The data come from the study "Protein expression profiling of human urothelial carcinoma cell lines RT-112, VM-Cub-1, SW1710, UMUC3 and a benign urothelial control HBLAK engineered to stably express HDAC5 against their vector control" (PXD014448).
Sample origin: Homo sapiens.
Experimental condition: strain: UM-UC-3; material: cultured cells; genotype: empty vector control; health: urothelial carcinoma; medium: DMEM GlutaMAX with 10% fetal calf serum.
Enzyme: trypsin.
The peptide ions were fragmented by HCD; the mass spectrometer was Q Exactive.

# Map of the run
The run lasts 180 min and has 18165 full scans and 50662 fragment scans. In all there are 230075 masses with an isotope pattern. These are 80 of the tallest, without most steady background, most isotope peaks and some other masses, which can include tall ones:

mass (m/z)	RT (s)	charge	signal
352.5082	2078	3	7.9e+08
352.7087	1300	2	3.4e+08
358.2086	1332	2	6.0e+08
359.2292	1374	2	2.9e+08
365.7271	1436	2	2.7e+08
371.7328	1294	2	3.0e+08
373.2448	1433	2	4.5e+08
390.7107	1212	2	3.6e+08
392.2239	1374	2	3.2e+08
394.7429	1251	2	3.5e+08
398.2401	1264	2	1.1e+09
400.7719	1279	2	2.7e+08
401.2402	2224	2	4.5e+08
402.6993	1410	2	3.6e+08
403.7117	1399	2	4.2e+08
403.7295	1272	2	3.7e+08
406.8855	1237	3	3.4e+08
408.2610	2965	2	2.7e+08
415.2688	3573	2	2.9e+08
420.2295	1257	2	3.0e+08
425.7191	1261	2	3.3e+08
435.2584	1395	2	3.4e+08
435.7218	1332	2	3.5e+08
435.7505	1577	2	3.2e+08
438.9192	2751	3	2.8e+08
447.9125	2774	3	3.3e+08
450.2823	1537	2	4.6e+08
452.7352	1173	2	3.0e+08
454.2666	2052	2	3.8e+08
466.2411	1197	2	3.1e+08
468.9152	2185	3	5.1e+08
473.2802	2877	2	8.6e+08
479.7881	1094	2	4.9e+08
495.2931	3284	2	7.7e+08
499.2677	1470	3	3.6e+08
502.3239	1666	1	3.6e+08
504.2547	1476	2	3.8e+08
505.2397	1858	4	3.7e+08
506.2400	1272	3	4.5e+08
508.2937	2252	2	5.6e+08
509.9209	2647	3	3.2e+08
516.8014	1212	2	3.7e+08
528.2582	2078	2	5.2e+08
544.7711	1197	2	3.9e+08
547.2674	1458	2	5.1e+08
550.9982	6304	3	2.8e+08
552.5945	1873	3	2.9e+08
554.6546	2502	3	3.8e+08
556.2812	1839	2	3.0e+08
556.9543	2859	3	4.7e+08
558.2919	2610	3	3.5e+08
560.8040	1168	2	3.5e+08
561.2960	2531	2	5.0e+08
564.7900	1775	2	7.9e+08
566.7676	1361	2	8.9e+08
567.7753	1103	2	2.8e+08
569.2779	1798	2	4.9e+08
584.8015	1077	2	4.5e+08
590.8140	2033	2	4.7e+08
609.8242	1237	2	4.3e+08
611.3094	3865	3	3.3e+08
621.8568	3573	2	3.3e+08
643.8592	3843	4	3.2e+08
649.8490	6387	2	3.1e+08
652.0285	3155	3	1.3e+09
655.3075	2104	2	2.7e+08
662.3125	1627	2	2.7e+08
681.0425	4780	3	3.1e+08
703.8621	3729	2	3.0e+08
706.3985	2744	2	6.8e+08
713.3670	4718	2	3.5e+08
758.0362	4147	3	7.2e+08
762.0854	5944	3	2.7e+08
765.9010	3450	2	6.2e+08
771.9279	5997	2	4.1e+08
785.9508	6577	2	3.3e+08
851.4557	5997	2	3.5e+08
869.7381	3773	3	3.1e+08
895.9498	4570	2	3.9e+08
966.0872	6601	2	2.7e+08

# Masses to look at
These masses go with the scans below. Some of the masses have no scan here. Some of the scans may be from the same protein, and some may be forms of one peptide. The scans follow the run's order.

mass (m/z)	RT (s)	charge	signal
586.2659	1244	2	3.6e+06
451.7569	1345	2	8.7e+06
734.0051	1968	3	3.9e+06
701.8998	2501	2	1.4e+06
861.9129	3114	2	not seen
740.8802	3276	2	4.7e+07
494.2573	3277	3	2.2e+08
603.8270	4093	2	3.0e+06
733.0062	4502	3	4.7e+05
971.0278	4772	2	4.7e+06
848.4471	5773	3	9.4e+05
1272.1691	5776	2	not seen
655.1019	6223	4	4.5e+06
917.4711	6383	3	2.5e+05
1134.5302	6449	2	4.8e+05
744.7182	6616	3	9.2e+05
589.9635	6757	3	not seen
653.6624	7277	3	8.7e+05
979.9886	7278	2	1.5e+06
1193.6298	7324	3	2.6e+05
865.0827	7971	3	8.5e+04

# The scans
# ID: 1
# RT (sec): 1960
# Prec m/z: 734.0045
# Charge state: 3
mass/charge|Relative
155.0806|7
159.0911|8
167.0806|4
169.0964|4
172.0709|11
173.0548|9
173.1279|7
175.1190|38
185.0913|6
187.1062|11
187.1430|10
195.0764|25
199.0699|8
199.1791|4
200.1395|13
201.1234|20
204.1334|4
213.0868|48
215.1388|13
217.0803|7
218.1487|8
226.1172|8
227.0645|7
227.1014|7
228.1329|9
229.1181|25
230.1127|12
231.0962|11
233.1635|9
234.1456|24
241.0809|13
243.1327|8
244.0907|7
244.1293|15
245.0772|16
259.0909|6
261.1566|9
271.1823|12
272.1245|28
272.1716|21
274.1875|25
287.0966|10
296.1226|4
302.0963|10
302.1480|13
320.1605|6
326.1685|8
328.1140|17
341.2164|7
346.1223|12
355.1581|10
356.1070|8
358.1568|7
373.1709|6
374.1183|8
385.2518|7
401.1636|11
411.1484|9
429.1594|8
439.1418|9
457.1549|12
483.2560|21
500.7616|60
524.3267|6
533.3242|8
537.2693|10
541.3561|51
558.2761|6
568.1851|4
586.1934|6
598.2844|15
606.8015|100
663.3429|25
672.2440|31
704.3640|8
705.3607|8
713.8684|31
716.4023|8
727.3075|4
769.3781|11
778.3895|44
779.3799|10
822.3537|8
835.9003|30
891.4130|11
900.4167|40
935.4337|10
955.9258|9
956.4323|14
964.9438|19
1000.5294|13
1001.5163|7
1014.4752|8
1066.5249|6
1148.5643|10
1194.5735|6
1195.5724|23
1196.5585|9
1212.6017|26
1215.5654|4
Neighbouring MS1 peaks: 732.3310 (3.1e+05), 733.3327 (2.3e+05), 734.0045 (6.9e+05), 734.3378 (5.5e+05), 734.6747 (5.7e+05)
Interpretation: GDVEEDETIPDSEQDIRPR (99%)
Assigned peaks: [(175.12, "y1"), (272.17, "y2"), (541.36, "y4"), (271.18, "y4^2+"), (500.76, "y8^2+"), (558.28, "y9^2+"), (1212.60, "y10"), (606.80, "y10^2+"), (663.34, "y11^2+"), (713.87, "y12^2+"), (778.39, "y13^2+"), (835.90, "y14^2+"), (900.42, "y15^2+"), (964.94, "y16^2+"), (1014.48, "y17^2+"), (173.05, "b2"), (272.12, "b3"), (401.16, "b4"), (524.33, "y4-NH3"), (1194.57, "y10-H2O"), (1195.57, "y10-NH3"), (598.28, "y10-NH3^2+"), (705.36, "y12-NH3^2+"), (769.38, "y13-H2O^2+"), (891.41, "y15-H2O^2+"), (956.43, "y16-NH3^2+"), (955.93, "b17-H2O^2+"), (244.13, "a3"), (373.17, "a4"), (185.09, "int. PD-CO"), (187.14, "int. TI-CO"), (199.07, "int. SE-H2O"), (201.12, "int. VE-CO"), (213.09, "int. PD"), (215.14, "int. TI"), (217.08, "int. SE"), (227.06, "int. ED-H2O"), (229.12, "int. VE"), (231.10, "int. ET"), (241.08, "int. EE-H2O"), (244.09, "int. QD"), (245.08, "int. ED"), (259.09, "int. EE"), (326.17, "int. IPD"), (328.11, "int. DET-H2O"), (346.12, "int. DET"), (356.11, "int. EED-H2O"), (374.12, "int. EED"), (429.16, "int. PDSE"), (672.24, "int. PDSEQD")]

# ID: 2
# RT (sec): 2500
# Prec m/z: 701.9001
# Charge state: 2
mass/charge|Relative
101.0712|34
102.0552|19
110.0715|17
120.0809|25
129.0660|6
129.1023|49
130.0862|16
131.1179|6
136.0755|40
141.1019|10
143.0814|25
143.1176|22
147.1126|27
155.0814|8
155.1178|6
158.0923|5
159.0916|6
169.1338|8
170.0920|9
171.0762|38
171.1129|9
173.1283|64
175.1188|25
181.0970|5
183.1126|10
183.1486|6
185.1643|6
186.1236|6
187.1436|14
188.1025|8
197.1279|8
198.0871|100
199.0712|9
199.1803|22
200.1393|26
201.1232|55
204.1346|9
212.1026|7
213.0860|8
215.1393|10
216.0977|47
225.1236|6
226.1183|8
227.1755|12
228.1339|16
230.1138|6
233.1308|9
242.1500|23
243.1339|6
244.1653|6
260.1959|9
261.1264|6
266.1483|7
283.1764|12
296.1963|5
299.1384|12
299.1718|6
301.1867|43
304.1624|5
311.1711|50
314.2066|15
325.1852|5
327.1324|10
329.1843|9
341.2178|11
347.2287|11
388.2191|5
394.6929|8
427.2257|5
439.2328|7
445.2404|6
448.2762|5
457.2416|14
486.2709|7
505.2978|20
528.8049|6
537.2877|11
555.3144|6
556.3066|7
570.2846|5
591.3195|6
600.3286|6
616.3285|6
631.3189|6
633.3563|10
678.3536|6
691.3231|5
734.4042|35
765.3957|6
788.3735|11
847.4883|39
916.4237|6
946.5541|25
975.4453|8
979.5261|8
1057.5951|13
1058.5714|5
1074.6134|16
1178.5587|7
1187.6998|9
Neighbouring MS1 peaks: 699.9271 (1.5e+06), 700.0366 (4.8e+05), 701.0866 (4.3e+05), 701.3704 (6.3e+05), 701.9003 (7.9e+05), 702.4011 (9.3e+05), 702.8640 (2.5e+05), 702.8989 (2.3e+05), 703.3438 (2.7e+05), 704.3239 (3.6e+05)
Interpretation: [Carbamidomethyl]-GTIQVITQGTSLK (70%)
Assigned peaks: [(147.11, "y1"), (260.20, "y2"), (347.23, "y3"), (448.28, "y4"), (505.30, "y5"), (633.36, "y6"), (734.40, "y7"), (847.49, "y8"), (946.55, "y9"), (1074.61, "y10"), (1187.70, "y11"), (216.10, "b2"), (329.18, "b3"), (457.24, "b4"), (556.31, "b5"), (129.10, "y1-H2O"), (130.09, "y1-NH3"), (616.33, "y6-NH3"), (1057.60, "y10-NH3"), (528.80, "y10-H2O^2+"), (198.09, "b2-H2O"), (311.17, "b3-H2O"), (439.23, "b4-H2O"), (188.10, "a2"), (301.19, "a3"), (296.20, "int. VIT-H2O"), (314.21, "int. VIT"), (341.22, "int. IQV"), (101.07, "Q immonium")]

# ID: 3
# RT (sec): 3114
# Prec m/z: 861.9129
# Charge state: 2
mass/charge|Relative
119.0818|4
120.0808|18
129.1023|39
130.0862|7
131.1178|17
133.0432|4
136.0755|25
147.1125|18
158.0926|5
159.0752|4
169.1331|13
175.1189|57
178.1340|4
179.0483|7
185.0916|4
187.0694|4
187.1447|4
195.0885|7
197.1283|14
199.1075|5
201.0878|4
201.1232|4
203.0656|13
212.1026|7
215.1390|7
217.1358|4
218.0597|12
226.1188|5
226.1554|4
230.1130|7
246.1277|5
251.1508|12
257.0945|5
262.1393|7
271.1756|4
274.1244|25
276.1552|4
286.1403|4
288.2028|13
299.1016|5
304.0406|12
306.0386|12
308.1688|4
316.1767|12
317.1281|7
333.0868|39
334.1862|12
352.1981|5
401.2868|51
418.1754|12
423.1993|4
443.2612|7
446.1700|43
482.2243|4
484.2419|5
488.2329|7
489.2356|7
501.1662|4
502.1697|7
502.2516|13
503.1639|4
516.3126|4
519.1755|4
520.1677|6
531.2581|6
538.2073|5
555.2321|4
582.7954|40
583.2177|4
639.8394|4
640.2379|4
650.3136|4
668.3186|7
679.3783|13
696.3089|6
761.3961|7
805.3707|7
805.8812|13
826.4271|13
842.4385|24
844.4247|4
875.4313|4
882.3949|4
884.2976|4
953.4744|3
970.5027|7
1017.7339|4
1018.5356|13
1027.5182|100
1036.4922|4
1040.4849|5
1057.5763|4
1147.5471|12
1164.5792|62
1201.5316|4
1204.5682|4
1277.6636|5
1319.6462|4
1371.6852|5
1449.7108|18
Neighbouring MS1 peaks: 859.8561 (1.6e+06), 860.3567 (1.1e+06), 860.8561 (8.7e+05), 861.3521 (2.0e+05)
Interpretation: IC[Carbamidomethyl]GDIHGQYYDLLR (90%)
Assigned peaks: [(175.12, "y1"), (288.20, "y2"), (401.29, "y3"), (516.31, "y4"), (679.38, "y5"), (842.44, "y6"), (970.50, "y7"), (1027.52, "y8"), (1164.58, "y9"), (582.80, "y9^2+"), (1277.66, "y10"), (1449.71, "y12"), (805.37, "y13^2+"), (274.12, "b2"), (446.17, "b4"), (696.31, "b6"), (158.09, "y1-NH3"), (271.18, "y2-NH3"), (953.47, "y7-NH3"), (1147.55, "y9-NH3"), (246.13, "a2"), (418.18, "a4"), (668.32, "a6"), (195.09, "int. HG"), (218.06, "int. C[Carbamidomethyl]G"), (251.15, "int. IH"), (286.14, "int. GDI"), (308.17, "int. IHG"), (333.09, "int. C[Carbamidomethyl]GD"), (423.20, "int. GDIH"), (133.04, "C(cam) immonium"), (136.08, "Y immonium")]

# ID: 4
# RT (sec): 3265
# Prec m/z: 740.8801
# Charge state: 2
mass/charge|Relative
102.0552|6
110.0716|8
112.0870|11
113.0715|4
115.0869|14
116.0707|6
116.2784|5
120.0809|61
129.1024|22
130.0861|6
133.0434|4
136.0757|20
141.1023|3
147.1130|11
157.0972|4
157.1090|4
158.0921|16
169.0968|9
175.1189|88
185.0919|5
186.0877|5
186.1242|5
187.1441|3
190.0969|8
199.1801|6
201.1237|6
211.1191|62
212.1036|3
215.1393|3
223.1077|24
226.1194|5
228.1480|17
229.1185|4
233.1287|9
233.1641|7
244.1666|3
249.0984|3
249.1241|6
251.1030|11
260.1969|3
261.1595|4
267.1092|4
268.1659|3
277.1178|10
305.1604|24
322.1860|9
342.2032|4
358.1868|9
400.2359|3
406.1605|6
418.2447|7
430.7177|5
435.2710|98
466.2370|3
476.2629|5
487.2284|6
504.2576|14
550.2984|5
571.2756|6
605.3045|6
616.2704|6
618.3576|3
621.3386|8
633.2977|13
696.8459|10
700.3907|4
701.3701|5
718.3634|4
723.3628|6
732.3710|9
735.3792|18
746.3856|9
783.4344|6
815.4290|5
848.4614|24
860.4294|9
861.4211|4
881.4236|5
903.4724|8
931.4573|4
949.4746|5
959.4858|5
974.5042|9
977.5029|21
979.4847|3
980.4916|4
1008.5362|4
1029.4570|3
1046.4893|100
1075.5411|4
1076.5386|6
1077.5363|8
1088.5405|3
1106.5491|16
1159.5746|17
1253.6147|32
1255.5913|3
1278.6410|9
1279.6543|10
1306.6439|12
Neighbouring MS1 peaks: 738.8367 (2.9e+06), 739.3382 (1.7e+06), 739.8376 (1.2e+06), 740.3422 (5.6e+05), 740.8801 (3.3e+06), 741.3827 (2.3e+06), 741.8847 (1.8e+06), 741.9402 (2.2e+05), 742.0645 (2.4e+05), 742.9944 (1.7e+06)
Interpretation: ARFEELNADLFR (99%)
Assigned peaks: [(175.12, "y1"), (322.19, "y2"), (435.27, "y3"), (550.30, "y4"), (621.34, "y5"), (735.38, "y6"), (848.46, "y7"), (977.50, "y8"), (1106.55, "y9"), (1253.61, "y10"), (228.15, "b2"), (504.26, "b4"), (633.30, "b5"), (746.39, "b6"), (860.43, "b7"), (430.72, "b7^2+"), (931.46, "b8"), (466.24, "b8^2+"), (1046.49, "b9"), (1159.57, "b10"), (1306.64, "b11"), (157.11, "y1-H2O"), (158.09, "y1-NH3"), (305.16, "y2-NH3"), (418.24, "y3-NH3"), (959.49, "y8-H2O"), (1088.54, "y9-H2O"), (696.85, "y11-NH3^2+"), (211.12, "b2-NH3"), (358.19, "b3-NH3"), (487.23, "b4-NH3"), (616.27, "b5-NH3"), (1029.46, "b9-NH3"), (476.26, "a4"), (605.30, "a5"), (903.47, "a8"), (1278.64, "a11"), (732.37, "parent-NH3^2+"), (186.09, "int. NA"), (201.12, "int. DL-CO"), (229.12, "int. DL"), (233.16, "int. LF-CO"), (249.12, "int. FE-CO"), (261.16, "int. LF"), (277.12, "int. FE"), (406.16, "int. FEE"), (102.06, "E immonium"), (112.09, "R-NH3 immonium"), (120.08, "F immonium"), (1279.65, "a11 M+1")]

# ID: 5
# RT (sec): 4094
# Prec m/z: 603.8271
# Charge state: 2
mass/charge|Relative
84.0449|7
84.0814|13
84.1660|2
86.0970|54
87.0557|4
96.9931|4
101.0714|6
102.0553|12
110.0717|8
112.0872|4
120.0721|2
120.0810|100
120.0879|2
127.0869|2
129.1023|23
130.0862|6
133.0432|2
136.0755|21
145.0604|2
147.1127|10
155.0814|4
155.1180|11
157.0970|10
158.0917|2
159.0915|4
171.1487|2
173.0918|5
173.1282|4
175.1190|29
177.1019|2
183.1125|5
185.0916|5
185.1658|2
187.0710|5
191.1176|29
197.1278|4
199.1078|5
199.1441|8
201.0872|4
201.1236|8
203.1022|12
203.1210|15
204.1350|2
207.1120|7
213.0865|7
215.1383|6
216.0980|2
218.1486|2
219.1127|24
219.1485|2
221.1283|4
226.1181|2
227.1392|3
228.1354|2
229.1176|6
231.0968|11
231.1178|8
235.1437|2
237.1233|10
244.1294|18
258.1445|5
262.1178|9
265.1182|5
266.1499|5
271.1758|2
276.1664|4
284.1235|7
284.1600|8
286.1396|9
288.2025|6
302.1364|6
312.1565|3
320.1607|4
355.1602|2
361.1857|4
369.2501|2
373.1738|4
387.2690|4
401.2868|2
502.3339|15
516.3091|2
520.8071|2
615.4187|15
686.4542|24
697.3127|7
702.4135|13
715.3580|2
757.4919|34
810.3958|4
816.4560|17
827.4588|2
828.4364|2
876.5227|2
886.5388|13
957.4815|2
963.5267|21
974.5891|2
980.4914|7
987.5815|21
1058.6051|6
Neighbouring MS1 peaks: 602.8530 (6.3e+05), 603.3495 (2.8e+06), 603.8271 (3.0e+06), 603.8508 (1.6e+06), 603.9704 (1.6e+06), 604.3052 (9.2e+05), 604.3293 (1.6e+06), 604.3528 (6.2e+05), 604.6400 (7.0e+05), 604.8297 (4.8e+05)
Interpretation: SGVFNVSELVR (95%)
Assigned peaks: [(175.12, "y1"), (387.27, "y3"), (516.31, "y4"), (702.41, "y6"), (816.46, "y7"), (963.53, "y8"), (145.06, "b2"), (244.13, "b3"), (158.09, "y1-NH3"), (226.12, "b3-H2O"), (361.19, "int. VFN"), (84.04, "E-H2O immonium"), (86.10, "L/I immonium"), (87.06, "N immonium"), (102.06, "E immonium"), (112.09, "R-NH3 immonium"), (120.08, "F immonium")]

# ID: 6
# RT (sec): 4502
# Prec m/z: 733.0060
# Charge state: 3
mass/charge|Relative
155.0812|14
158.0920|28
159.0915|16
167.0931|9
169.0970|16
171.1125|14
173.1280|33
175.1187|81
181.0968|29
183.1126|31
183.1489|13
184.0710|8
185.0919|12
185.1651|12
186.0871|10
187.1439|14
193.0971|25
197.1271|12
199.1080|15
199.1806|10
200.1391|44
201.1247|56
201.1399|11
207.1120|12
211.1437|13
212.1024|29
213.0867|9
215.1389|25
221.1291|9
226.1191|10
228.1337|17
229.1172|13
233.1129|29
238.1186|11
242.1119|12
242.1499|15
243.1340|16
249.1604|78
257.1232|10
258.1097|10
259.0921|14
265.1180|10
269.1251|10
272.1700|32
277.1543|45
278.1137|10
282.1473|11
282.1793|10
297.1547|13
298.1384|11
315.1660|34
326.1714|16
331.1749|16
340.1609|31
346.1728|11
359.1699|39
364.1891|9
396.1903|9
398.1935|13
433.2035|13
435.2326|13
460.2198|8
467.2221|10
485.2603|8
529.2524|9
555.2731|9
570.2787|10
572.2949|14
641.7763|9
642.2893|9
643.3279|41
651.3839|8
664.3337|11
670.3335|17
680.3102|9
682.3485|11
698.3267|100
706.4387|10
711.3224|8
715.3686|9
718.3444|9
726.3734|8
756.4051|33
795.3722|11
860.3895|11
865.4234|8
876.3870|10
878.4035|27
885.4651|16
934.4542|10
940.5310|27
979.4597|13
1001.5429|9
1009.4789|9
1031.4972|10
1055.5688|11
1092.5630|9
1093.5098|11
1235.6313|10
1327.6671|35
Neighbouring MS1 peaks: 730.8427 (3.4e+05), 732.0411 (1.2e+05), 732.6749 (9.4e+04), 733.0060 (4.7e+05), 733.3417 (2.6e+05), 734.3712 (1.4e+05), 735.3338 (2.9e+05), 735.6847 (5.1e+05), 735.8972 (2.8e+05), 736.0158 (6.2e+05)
Interpretation: PGGFPGGGAPPSGGASSGPTIEEVD (90%)
Assigned peaks: [(233.11, "y2"), (155.08, "b2"), (212.10, "b3"), (359.17, "b4"), (698.33, "b9"), (795.37, "b10"), (979.46, "b12"), (1093.51, "b14"), (680.31, "b9-H2O"), (331.17, "a4"), (670.33, "a9")]

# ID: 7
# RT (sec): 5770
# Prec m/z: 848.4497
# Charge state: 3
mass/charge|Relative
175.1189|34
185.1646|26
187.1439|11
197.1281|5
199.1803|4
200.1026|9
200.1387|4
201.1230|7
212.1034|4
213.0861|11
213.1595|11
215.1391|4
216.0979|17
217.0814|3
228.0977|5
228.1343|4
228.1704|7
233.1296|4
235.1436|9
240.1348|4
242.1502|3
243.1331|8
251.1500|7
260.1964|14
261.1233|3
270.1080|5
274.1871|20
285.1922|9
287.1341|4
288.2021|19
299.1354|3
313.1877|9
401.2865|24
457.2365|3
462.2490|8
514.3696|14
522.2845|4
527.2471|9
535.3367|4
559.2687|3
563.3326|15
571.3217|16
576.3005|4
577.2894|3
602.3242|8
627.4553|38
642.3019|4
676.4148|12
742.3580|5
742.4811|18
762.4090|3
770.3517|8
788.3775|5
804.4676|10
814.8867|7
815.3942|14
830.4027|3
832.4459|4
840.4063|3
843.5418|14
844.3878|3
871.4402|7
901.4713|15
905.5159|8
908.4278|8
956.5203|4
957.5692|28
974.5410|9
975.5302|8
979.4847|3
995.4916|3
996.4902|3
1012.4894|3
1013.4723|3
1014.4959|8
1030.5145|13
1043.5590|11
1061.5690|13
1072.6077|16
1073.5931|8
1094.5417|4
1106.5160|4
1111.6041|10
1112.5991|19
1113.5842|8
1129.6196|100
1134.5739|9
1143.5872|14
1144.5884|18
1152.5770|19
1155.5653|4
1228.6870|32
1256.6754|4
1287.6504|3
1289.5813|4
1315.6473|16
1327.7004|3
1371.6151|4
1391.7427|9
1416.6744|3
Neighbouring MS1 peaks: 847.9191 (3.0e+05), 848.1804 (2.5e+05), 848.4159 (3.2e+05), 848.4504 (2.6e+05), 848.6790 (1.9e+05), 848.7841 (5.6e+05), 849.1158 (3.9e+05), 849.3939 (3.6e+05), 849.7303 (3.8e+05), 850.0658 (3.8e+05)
Interpretation: AAGIIHLGATSC[Carbamidomethyl]YVGDNTDLIILR (99%)
Assigned peaks: [(175.12, "y1"), (288.20, "y2"), (401.29, "y3"), (514.37, "y4"), (627.46, "y5"), (742.48, "y6"), (957.57, "y8"), (1072.61, "y9"), (1129.62, "y10"), (1228.69, "y11"), (1391.74, "y12"), (200.10, "b3"), (313.19, "b4"), (563.33, "b6"), (676.41, "b7"), (804.47, "b9"), (905.52, "b10"), (1152.58, "b12"), (1315.65, "b13"), (1111.60, "y10-H2O"), (1112.60, "y10-NH3"), (974.54, "b11-H2O"), (1134.57, "b12-H2O"), (285.19, "a4"), (535.34, "a6"), (1287.65, "a13"), (216.10, "int. NT"), (217.08, "int. TD"), (242.15, "int. AGI"), (251.15, "int. IH")]

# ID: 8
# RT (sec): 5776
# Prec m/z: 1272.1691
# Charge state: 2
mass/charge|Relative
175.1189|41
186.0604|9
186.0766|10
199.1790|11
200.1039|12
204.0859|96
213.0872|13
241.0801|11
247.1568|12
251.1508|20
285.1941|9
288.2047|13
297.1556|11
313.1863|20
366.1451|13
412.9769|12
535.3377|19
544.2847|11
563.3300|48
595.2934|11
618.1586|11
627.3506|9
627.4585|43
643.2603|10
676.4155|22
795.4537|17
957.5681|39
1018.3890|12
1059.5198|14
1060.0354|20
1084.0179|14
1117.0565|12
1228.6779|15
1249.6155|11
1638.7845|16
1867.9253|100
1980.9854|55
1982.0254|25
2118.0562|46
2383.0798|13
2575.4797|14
The same neutral mass as scan 7, at another charge and at about the same time. Recurring here: scan 7's b4, b6, b7, y1, y2, y5, y8 and y11.
Interpretation: AAGIIHLGATSC[Carbamidomethyl]YVGDNTDLIILR (90%)
Assigned peaks: [(175.12, "y1"), (288.20, "y2"), (627.46, "y5"), (957.57, "y8"), (1228.68, "y11"), (1638.78, "y14"), (1867.93, "y17"), (1980.99, "y18"), (2118.06, "y19"), (1059.52, "y19^2+"), (200.10, "b3"), (313.19, "b4"), (563.33, "b6"), (676.42, "b7"), (285.19, "a4"), (535.34, "a6"), (251.15, "int. IH")]

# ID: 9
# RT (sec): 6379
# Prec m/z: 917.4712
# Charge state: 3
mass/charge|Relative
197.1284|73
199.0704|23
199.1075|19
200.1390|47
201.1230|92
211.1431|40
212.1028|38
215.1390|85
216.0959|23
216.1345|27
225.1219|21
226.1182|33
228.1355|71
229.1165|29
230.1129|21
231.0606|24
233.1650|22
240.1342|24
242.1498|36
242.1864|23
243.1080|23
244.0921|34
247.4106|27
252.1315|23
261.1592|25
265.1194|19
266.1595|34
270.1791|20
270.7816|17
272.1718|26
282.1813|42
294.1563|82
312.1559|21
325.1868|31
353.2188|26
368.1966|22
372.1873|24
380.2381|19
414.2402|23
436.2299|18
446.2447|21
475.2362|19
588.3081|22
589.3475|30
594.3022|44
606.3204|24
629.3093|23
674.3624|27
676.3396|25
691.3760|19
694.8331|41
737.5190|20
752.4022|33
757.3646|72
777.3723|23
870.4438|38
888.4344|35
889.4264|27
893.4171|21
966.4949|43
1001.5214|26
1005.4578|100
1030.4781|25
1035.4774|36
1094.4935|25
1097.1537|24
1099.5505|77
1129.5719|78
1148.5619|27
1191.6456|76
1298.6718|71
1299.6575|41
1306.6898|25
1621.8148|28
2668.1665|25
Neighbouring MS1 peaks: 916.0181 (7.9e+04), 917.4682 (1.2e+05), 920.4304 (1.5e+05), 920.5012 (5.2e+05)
Interpretation: H[Carbamidomethyl]VPVVYVDYPGPASLTQIYGTFNR (30%); [Carbamidomethyl]-HVPVVYVDYPGPASLTQIYGTFNR (5%)
Localization is not certain.
Assigned peaks for the first candidate: [(436.23, "y3"), (594.30, "y5"), (757.36, "y6"), (870.44, "y7"), (1099.55, "y9"), (1299.66, "y11"), (1621.81, "y15"), (294.16, "b2"), (589.35, "b5"), (752.40, "b6"), (966.49, "b8"), (1129.57, "b9"), (266.16, "a2"), (226.12, "int. GPA"), (252.13, "int. PGP")]

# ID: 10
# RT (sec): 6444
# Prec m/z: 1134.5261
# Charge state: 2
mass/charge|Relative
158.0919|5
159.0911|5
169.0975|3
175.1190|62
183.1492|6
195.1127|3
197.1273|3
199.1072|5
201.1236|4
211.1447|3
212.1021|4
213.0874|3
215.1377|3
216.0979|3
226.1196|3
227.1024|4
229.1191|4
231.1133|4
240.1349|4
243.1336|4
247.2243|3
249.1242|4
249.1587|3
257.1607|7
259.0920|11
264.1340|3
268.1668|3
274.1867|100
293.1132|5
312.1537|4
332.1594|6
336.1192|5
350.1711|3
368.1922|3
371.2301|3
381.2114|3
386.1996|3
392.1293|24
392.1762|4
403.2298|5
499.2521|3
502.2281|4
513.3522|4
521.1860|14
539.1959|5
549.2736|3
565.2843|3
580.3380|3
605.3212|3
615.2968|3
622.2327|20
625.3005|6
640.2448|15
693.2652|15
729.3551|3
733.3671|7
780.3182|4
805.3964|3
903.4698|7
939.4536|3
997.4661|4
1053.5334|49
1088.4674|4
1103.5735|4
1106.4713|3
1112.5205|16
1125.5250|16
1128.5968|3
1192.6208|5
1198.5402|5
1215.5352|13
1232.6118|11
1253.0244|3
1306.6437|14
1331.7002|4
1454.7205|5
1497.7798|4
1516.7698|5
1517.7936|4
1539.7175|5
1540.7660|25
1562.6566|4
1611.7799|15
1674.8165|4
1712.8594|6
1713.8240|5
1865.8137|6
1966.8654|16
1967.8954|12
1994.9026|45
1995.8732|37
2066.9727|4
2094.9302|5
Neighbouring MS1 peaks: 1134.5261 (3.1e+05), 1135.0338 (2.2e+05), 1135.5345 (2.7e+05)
Interpretation: no reliable match

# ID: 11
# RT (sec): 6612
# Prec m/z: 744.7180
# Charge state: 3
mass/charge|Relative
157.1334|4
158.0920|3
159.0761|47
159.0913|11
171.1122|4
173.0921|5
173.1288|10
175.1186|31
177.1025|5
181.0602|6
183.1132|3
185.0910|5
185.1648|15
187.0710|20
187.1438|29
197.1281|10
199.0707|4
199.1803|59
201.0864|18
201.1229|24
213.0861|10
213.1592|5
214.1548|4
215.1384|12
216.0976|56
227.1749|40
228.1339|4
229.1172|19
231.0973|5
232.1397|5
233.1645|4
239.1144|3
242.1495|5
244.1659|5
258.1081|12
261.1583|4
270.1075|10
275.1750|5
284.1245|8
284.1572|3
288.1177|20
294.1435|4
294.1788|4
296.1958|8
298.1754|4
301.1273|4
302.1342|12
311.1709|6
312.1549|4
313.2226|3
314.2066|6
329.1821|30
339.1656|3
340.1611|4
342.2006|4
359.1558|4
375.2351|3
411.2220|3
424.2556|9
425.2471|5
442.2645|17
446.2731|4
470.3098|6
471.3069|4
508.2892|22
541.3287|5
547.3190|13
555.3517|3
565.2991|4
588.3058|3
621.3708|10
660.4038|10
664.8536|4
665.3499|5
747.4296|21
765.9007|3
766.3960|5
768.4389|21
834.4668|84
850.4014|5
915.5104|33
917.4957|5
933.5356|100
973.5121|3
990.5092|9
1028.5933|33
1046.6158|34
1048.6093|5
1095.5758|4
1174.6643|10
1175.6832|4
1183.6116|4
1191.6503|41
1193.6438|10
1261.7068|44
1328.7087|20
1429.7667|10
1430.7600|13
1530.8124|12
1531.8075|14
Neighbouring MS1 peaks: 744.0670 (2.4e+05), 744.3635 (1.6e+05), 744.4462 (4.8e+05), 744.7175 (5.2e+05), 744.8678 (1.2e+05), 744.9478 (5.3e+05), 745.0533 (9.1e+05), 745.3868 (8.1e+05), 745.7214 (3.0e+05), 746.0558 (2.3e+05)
Interpretation: TGEAETITTHYLFFLGLYR (99%)
Assigned peaks: [(175.12, "y1"), (508.29, "y4"), (621.37, "y5"), (768.44, "y6"), (915.51, "y7"), (1028.59, "y8"), (1191.65, "y9"), (1328.71, "y10"), (664.85, "y10^2+"), (1429.77, "y11"), (1530.81, "y12"), (765.90, "y12^2+"), (159.08, "b2"), (288.12, "b3"), (359.16, "b4"), (158.09, "y1-NH3"), (270.11, "b3-H2O"), (258.11, "int. GEA"), (284.12, "int. AET-H2O"), (302.13, "int. AET"), (340.16, "int. TTH"), (665.35, "y10^2+ M+1"), (766.40, "y12^2+ M+1"), (1430.76, "y11 M+1"), (1531.81, "y12 M+1")]

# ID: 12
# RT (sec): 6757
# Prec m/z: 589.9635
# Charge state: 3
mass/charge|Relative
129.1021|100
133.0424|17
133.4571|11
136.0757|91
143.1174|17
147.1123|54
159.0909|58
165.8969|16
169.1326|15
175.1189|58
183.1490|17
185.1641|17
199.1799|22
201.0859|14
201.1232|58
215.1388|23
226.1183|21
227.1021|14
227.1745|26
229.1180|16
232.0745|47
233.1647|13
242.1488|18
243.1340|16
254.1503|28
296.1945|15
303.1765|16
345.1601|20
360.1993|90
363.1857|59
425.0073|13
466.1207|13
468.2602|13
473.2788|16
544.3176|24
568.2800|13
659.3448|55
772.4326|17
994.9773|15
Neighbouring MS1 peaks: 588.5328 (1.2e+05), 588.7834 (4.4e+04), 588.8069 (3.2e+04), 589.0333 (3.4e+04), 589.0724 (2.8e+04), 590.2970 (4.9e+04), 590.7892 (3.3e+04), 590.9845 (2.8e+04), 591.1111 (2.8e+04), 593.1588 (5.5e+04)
Interpretation: AC[Carbamidomethyl]LIFFDEIDAIGGAR (99%)
Assigned peaks: [(175.12, "y1"), (303.18, "y3"), (360.20, "y4"), (473.28, "y5"), (544.32, "y6"), (659.34, "y7"), (772.43, "y8"), (232.07, "b2"), (345.16, "b3"), (242.15, "int. AIG"), (133.04, "C(cam) immonium")]

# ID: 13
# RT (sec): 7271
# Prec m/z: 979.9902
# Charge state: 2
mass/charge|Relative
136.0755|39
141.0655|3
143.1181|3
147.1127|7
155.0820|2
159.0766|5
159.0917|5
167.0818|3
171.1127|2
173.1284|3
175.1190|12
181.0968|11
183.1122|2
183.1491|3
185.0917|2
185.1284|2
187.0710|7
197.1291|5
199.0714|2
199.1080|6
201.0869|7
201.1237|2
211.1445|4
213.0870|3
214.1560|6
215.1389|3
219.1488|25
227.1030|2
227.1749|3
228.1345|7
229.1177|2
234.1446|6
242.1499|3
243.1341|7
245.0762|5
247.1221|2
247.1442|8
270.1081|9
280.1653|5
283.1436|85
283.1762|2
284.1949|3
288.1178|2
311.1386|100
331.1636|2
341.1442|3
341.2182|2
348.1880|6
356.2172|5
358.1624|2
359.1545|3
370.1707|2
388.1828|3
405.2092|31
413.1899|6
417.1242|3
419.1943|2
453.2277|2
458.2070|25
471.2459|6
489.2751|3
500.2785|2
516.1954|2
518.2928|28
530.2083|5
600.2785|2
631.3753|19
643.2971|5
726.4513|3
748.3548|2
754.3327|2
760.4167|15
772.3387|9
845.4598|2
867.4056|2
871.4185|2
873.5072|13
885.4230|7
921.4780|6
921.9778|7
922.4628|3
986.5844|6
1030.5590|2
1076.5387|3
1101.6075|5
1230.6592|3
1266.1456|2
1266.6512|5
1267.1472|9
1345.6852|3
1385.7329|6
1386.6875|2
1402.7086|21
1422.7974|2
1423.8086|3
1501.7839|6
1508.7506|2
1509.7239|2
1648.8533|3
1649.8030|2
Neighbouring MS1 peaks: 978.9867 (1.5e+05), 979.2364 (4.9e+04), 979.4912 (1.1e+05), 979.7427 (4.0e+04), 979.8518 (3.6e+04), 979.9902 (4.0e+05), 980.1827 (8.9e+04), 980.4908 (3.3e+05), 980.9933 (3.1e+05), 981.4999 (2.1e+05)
Interpretation: FYFVGDEDLLEIIGNSK (99%)
Assigned peaks: [(147.11, "y1"), (234.14, "y2"), (348.19, "y3"), (405.21, "y4"), (518.29, "y5"), (631.38, "y6"), (760.42, "y7"), (873.51, "y8"), (986.58, "y9"), (1101.61, "y10"), (1230.66, "y11"), (1345.69, "y12"), (1402.71, "y13"), (1501.78, "y14"), (1648.85, "y15"), (311.14, "b2"), (458.21, "b3"), (331.16, "y3-NH3"), (388.18, "y4-NH3"), (500.28, "y5-H2O"), (283.14, "a2"), (143.12, "int. IG-CO"), (171.11, "int. IG"), (201.12, "int. DL-CO"), (215.14, "int. LE-CO"), (219.15, "int. FV-CO"), (227.17, "int. LL"), (229.12, "int. DL"), (243.13, "int. LE"), (245.08, "int. DE"), (247.14, "int. FV"), (284.19, "int. IIG"), (356.22, "int. LLE"), (358.16, "int. EDL"), (417.12, "int. GDED"), (419.19, "int. FVGD"), (471.25, "int. EDLL"), (136.08, "Y immonium")]

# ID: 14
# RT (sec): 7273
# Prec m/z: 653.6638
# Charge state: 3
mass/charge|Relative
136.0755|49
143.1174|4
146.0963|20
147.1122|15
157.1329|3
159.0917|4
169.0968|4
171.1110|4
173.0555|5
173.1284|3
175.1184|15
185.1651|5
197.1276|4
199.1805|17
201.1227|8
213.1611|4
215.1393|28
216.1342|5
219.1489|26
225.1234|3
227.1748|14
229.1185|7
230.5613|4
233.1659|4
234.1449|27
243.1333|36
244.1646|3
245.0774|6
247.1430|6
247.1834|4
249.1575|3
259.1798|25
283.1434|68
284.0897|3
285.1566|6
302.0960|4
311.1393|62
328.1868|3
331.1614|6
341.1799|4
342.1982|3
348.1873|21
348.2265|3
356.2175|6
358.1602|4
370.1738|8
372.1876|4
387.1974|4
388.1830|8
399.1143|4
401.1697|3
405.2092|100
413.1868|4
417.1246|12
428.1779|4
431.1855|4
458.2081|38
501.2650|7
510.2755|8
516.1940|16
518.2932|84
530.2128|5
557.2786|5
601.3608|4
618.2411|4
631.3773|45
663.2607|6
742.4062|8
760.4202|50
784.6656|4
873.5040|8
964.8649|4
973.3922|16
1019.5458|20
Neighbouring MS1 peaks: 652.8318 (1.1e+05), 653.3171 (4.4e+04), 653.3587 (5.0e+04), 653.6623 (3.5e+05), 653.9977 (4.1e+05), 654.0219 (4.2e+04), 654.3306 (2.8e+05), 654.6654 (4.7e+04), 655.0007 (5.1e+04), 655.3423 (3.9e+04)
The same neutral mass as scan 13, in a different charge state and at about the same time. Recurring here: scan 13's y1, y2, y3, y4, y5, y6, y7 and y8.
Interpretation: FYFVGDEDLLEIIGNSK (99%)
Assigned peaks: [(147.11, "y1"), (234.14, "y2"), (348.19, "y3"), (405.21, "y4"), (518.29, "y5"), (631.38, "y6"), (760.42, "y7"), (873.50, "y8"), (311.14, "b2"), (458.21, "b3"), (557.28, "b4"), (973.39, "b8"), (216.13, "y2-H2O"), (331.16, "y3-NH3"), (387.20, "y4-H2O"), (388.18, "y4-NH3"), (501.27, "y5-NH3"), (742.41, "y7-H2O"), (283.14, "a2"), (143.12, "int. IG-CO"), (171.11, "int. IG"), (173.06, "int. GD"), (199.18, "int. LL-CO"), (201.12, "int. DL-CO"), (215.14, "int. LE-CO"), (219.15, "int. FV-CO"), (225.12, "int. LE-H2O"), (227.17, "int. LL"), (229.12, "int. DL"), (243.13, "int. LE"), (245.08, "int. DE"), (247.14, "int. FV"), (284.09, "int. GDE-H2O"), (285.16, "int. IGN"), (302.10, "int. GDE"), (356.22, "int. LLE"), (358.16, "int. EDL"), (372.19, "int. IGNS"), (401.17, "int. VGDE"), (417.12, "int. GDED"), (136.08, "Y immonium")]

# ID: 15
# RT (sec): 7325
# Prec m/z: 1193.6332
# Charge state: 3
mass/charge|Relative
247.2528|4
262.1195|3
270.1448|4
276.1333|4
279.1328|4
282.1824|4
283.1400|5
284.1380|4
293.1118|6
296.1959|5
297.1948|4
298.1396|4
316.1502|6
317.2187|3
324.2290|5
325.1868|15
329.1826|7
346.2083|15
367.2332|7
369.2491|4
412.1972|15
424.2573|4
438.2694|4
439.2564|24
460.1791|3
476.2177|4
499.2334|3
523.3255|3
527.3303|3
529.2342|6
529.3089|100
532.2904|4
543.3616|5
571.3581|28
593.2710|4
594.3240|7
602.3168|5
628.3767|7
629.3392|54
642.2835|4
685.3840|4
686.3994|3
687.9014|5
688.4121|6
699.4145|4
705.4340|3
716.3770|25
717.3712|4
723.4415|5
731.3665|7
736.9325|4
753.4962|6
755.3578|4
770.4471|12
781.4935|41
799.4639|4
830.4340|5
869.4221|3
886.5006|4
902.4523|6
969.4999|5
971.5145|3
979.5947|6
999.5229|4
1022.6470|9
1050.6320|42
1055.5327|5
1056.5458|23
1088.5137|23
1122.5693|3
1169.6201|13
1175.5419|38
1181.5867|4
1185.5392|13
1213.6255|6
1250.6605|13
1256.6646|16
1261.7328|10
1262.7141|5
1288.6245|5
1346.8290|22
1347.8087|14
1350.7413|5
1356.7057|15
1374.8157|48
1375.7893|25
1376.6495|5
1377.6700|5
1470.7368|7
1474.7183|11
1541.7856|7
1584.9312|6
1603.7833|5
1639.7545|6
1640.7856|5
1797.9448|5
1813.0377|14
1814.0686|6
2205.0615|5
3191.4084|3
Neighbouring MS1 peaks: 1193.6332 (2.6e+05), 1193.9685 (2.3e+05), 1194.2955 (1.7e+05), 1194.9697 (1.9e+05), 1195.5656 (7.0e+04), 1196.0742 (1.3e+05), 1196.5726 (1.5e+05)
Interpretation: RITTVPLPTAPNIPIIDYEVSISGEWSPWQAK (99%)
Assigned peaks: [(346.21, "y3"), (532.29, "y4"), (629.34, "y5"), (716.38, "y6"), (902.45, "y7"), (1088.51, "y9"), (1175.54, "y10"), (1288.62, "y11"), (1474.72, "y13"), (1603.78, "y14"), (2205.06, "y19"), (571.36, "b5"), (781.49, "b7"), (979.59, "b9"), (1050.63, "b10"), (1261.73, "b12"), (1374.82, "b13"), (687.90, "b13^2+"), (1584.93, "b15"), (1813.04, "b17"), (329.18, "y3-NH3"), (543.36, "a5"), (753.50, "a7"), (270.14, "int. PTA"), (283.14, "int. APN"), (298.14, "int. EVS-H2O"), (316.15, "int. EVS"), (324.23, "int. IPI"), (325.19, "int. PNI"), (412.20, "int. PWQ"), (438.27, "int. NIPI"), (439.26, "int. PIID"), (460.18, "int. SGEW"), (499.23, "int. SPWQ"), (594.32, "int. PTAPNI"), (602.32, "int. PIIDY")]

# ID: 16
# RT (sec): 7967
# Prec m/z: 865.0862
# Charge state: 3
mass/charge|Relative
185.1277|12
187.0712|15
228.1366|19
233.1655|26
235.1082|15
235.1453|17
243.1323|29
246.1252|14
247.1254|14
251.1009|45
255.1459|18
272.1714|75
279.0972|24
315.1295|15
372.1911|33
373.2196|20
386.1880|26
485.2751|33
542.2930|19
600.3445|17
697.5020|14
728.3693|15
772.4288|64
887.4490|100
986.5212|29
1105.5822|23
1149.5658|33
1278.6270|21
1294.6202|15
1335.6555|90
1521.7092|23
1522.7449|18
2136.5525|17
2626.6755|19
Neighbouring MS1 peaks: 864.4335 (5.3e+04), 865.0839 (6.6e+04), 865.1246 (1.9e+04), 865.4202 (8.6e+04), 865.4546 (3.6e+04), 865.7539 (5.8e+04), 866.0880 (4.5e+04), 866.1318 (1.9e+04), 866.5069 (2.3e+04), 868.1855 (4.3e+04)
Interpretation: [Gln->pyro-Glu]-QLFIGGEAC[Carbamidomethyl]LWGEYVDATNLTPR (99%)
Assigned peaks: [(272.17, "y2"), (373.22, "y3"), (600.34, "y5"), (772.43, "y7"), (887.45, "y8"), (986.52, "y9"), (1278.63, "y11"), (1335.66, "y12"), (1521.71, "y13"), (372.19, "b3"), (485.28, "b4"), (542.29, "b5"), (728.37, "b7"), (255.15, "y2-NH3"), (235.15, "y4-NH3^2+"), (187.07, "int. GE"), (315.13, "int. GGEA")]

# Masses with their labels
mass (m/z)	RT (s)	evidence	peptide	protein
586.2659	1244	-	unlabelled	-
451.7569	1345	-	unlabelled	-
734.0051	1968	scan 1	GDVEEDETIPDSEQDIRPR	TNPO1
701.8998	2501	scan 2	[Carbamidomethyl]-GTIQVITQGTSLK (uncertain)	PHGDH, if the peptide is right
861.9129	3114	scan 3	IC[Carbamidomethyl]GDIHGQYYDLLR	PPP1CA (or a close relative)
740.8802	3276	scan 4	ARFEELNADLFR	HSPA8 (or a close relative)
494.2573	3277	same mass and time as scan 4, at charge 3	ARFEELNADLFR	HSPA8 (or a close relative)
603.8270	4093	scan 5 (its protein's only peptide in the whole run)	SGVFNVSELVR	NFIB (rests on one peptide)
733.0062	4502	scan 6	PGGFPGGGAPPSGGASSGPTIEEVD	HSPA8
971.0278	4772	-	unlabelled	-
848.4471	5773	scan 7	AAGIIHLGATSC[Carbamidomethyl]YVGDNTDLIILR	ADSL
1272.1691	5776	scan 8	AAGIIHLGATSC[Carbamidomethyl]YVGDNTDLIILR	ADSL
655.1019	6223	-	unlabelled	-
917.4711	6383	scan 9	H[Carbamidomethyl]VPVVYVDYPGPASLTQIYGTFNR (only a guess)	DYNC1H1, if the peptide is right
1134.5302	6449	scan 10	unlabelled	-
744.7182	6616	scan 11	TGEAETITTHYLFFLGLYR	KDELR2 (or a close relative)
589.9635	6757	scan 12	AC[Carbamidomethyl]LIFFDEIDAIGGAR	PSMC2
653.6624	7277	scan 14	FYFVGDEDLLEIIGNSK	DYNC1H1
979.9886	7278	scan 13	FYFVGDEDLLEIIGNSK	DYNC1H1
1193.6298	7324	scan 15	RITTVPLPTAPNIPIIDYEVSISGEWSPWQAK	DYNC1H1
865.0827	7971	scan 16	[Gln->pyro-Glu]-QLFIGGEAC[Carbamidomethyl]LWGEYVDATNLTPR	HEXB

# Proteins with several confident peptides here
- Scans 4 and 6: 2 peptides of Heat shock cognate 71 kDa protein (HSPA8, P11142). These scans cover residues 300-311 and 622-646 of its 646 residues. 1 of the peptides could also come from a close relative.
- Scans 13, 14 and 15: 2 peptides of Cytoplasmic dynein 1 heavy chain 1 (DYNC1H1, Q14204). These scans cover residues 1629-1645 and 2520-2551 of its 4646 residues. Scan 9 may belong here too.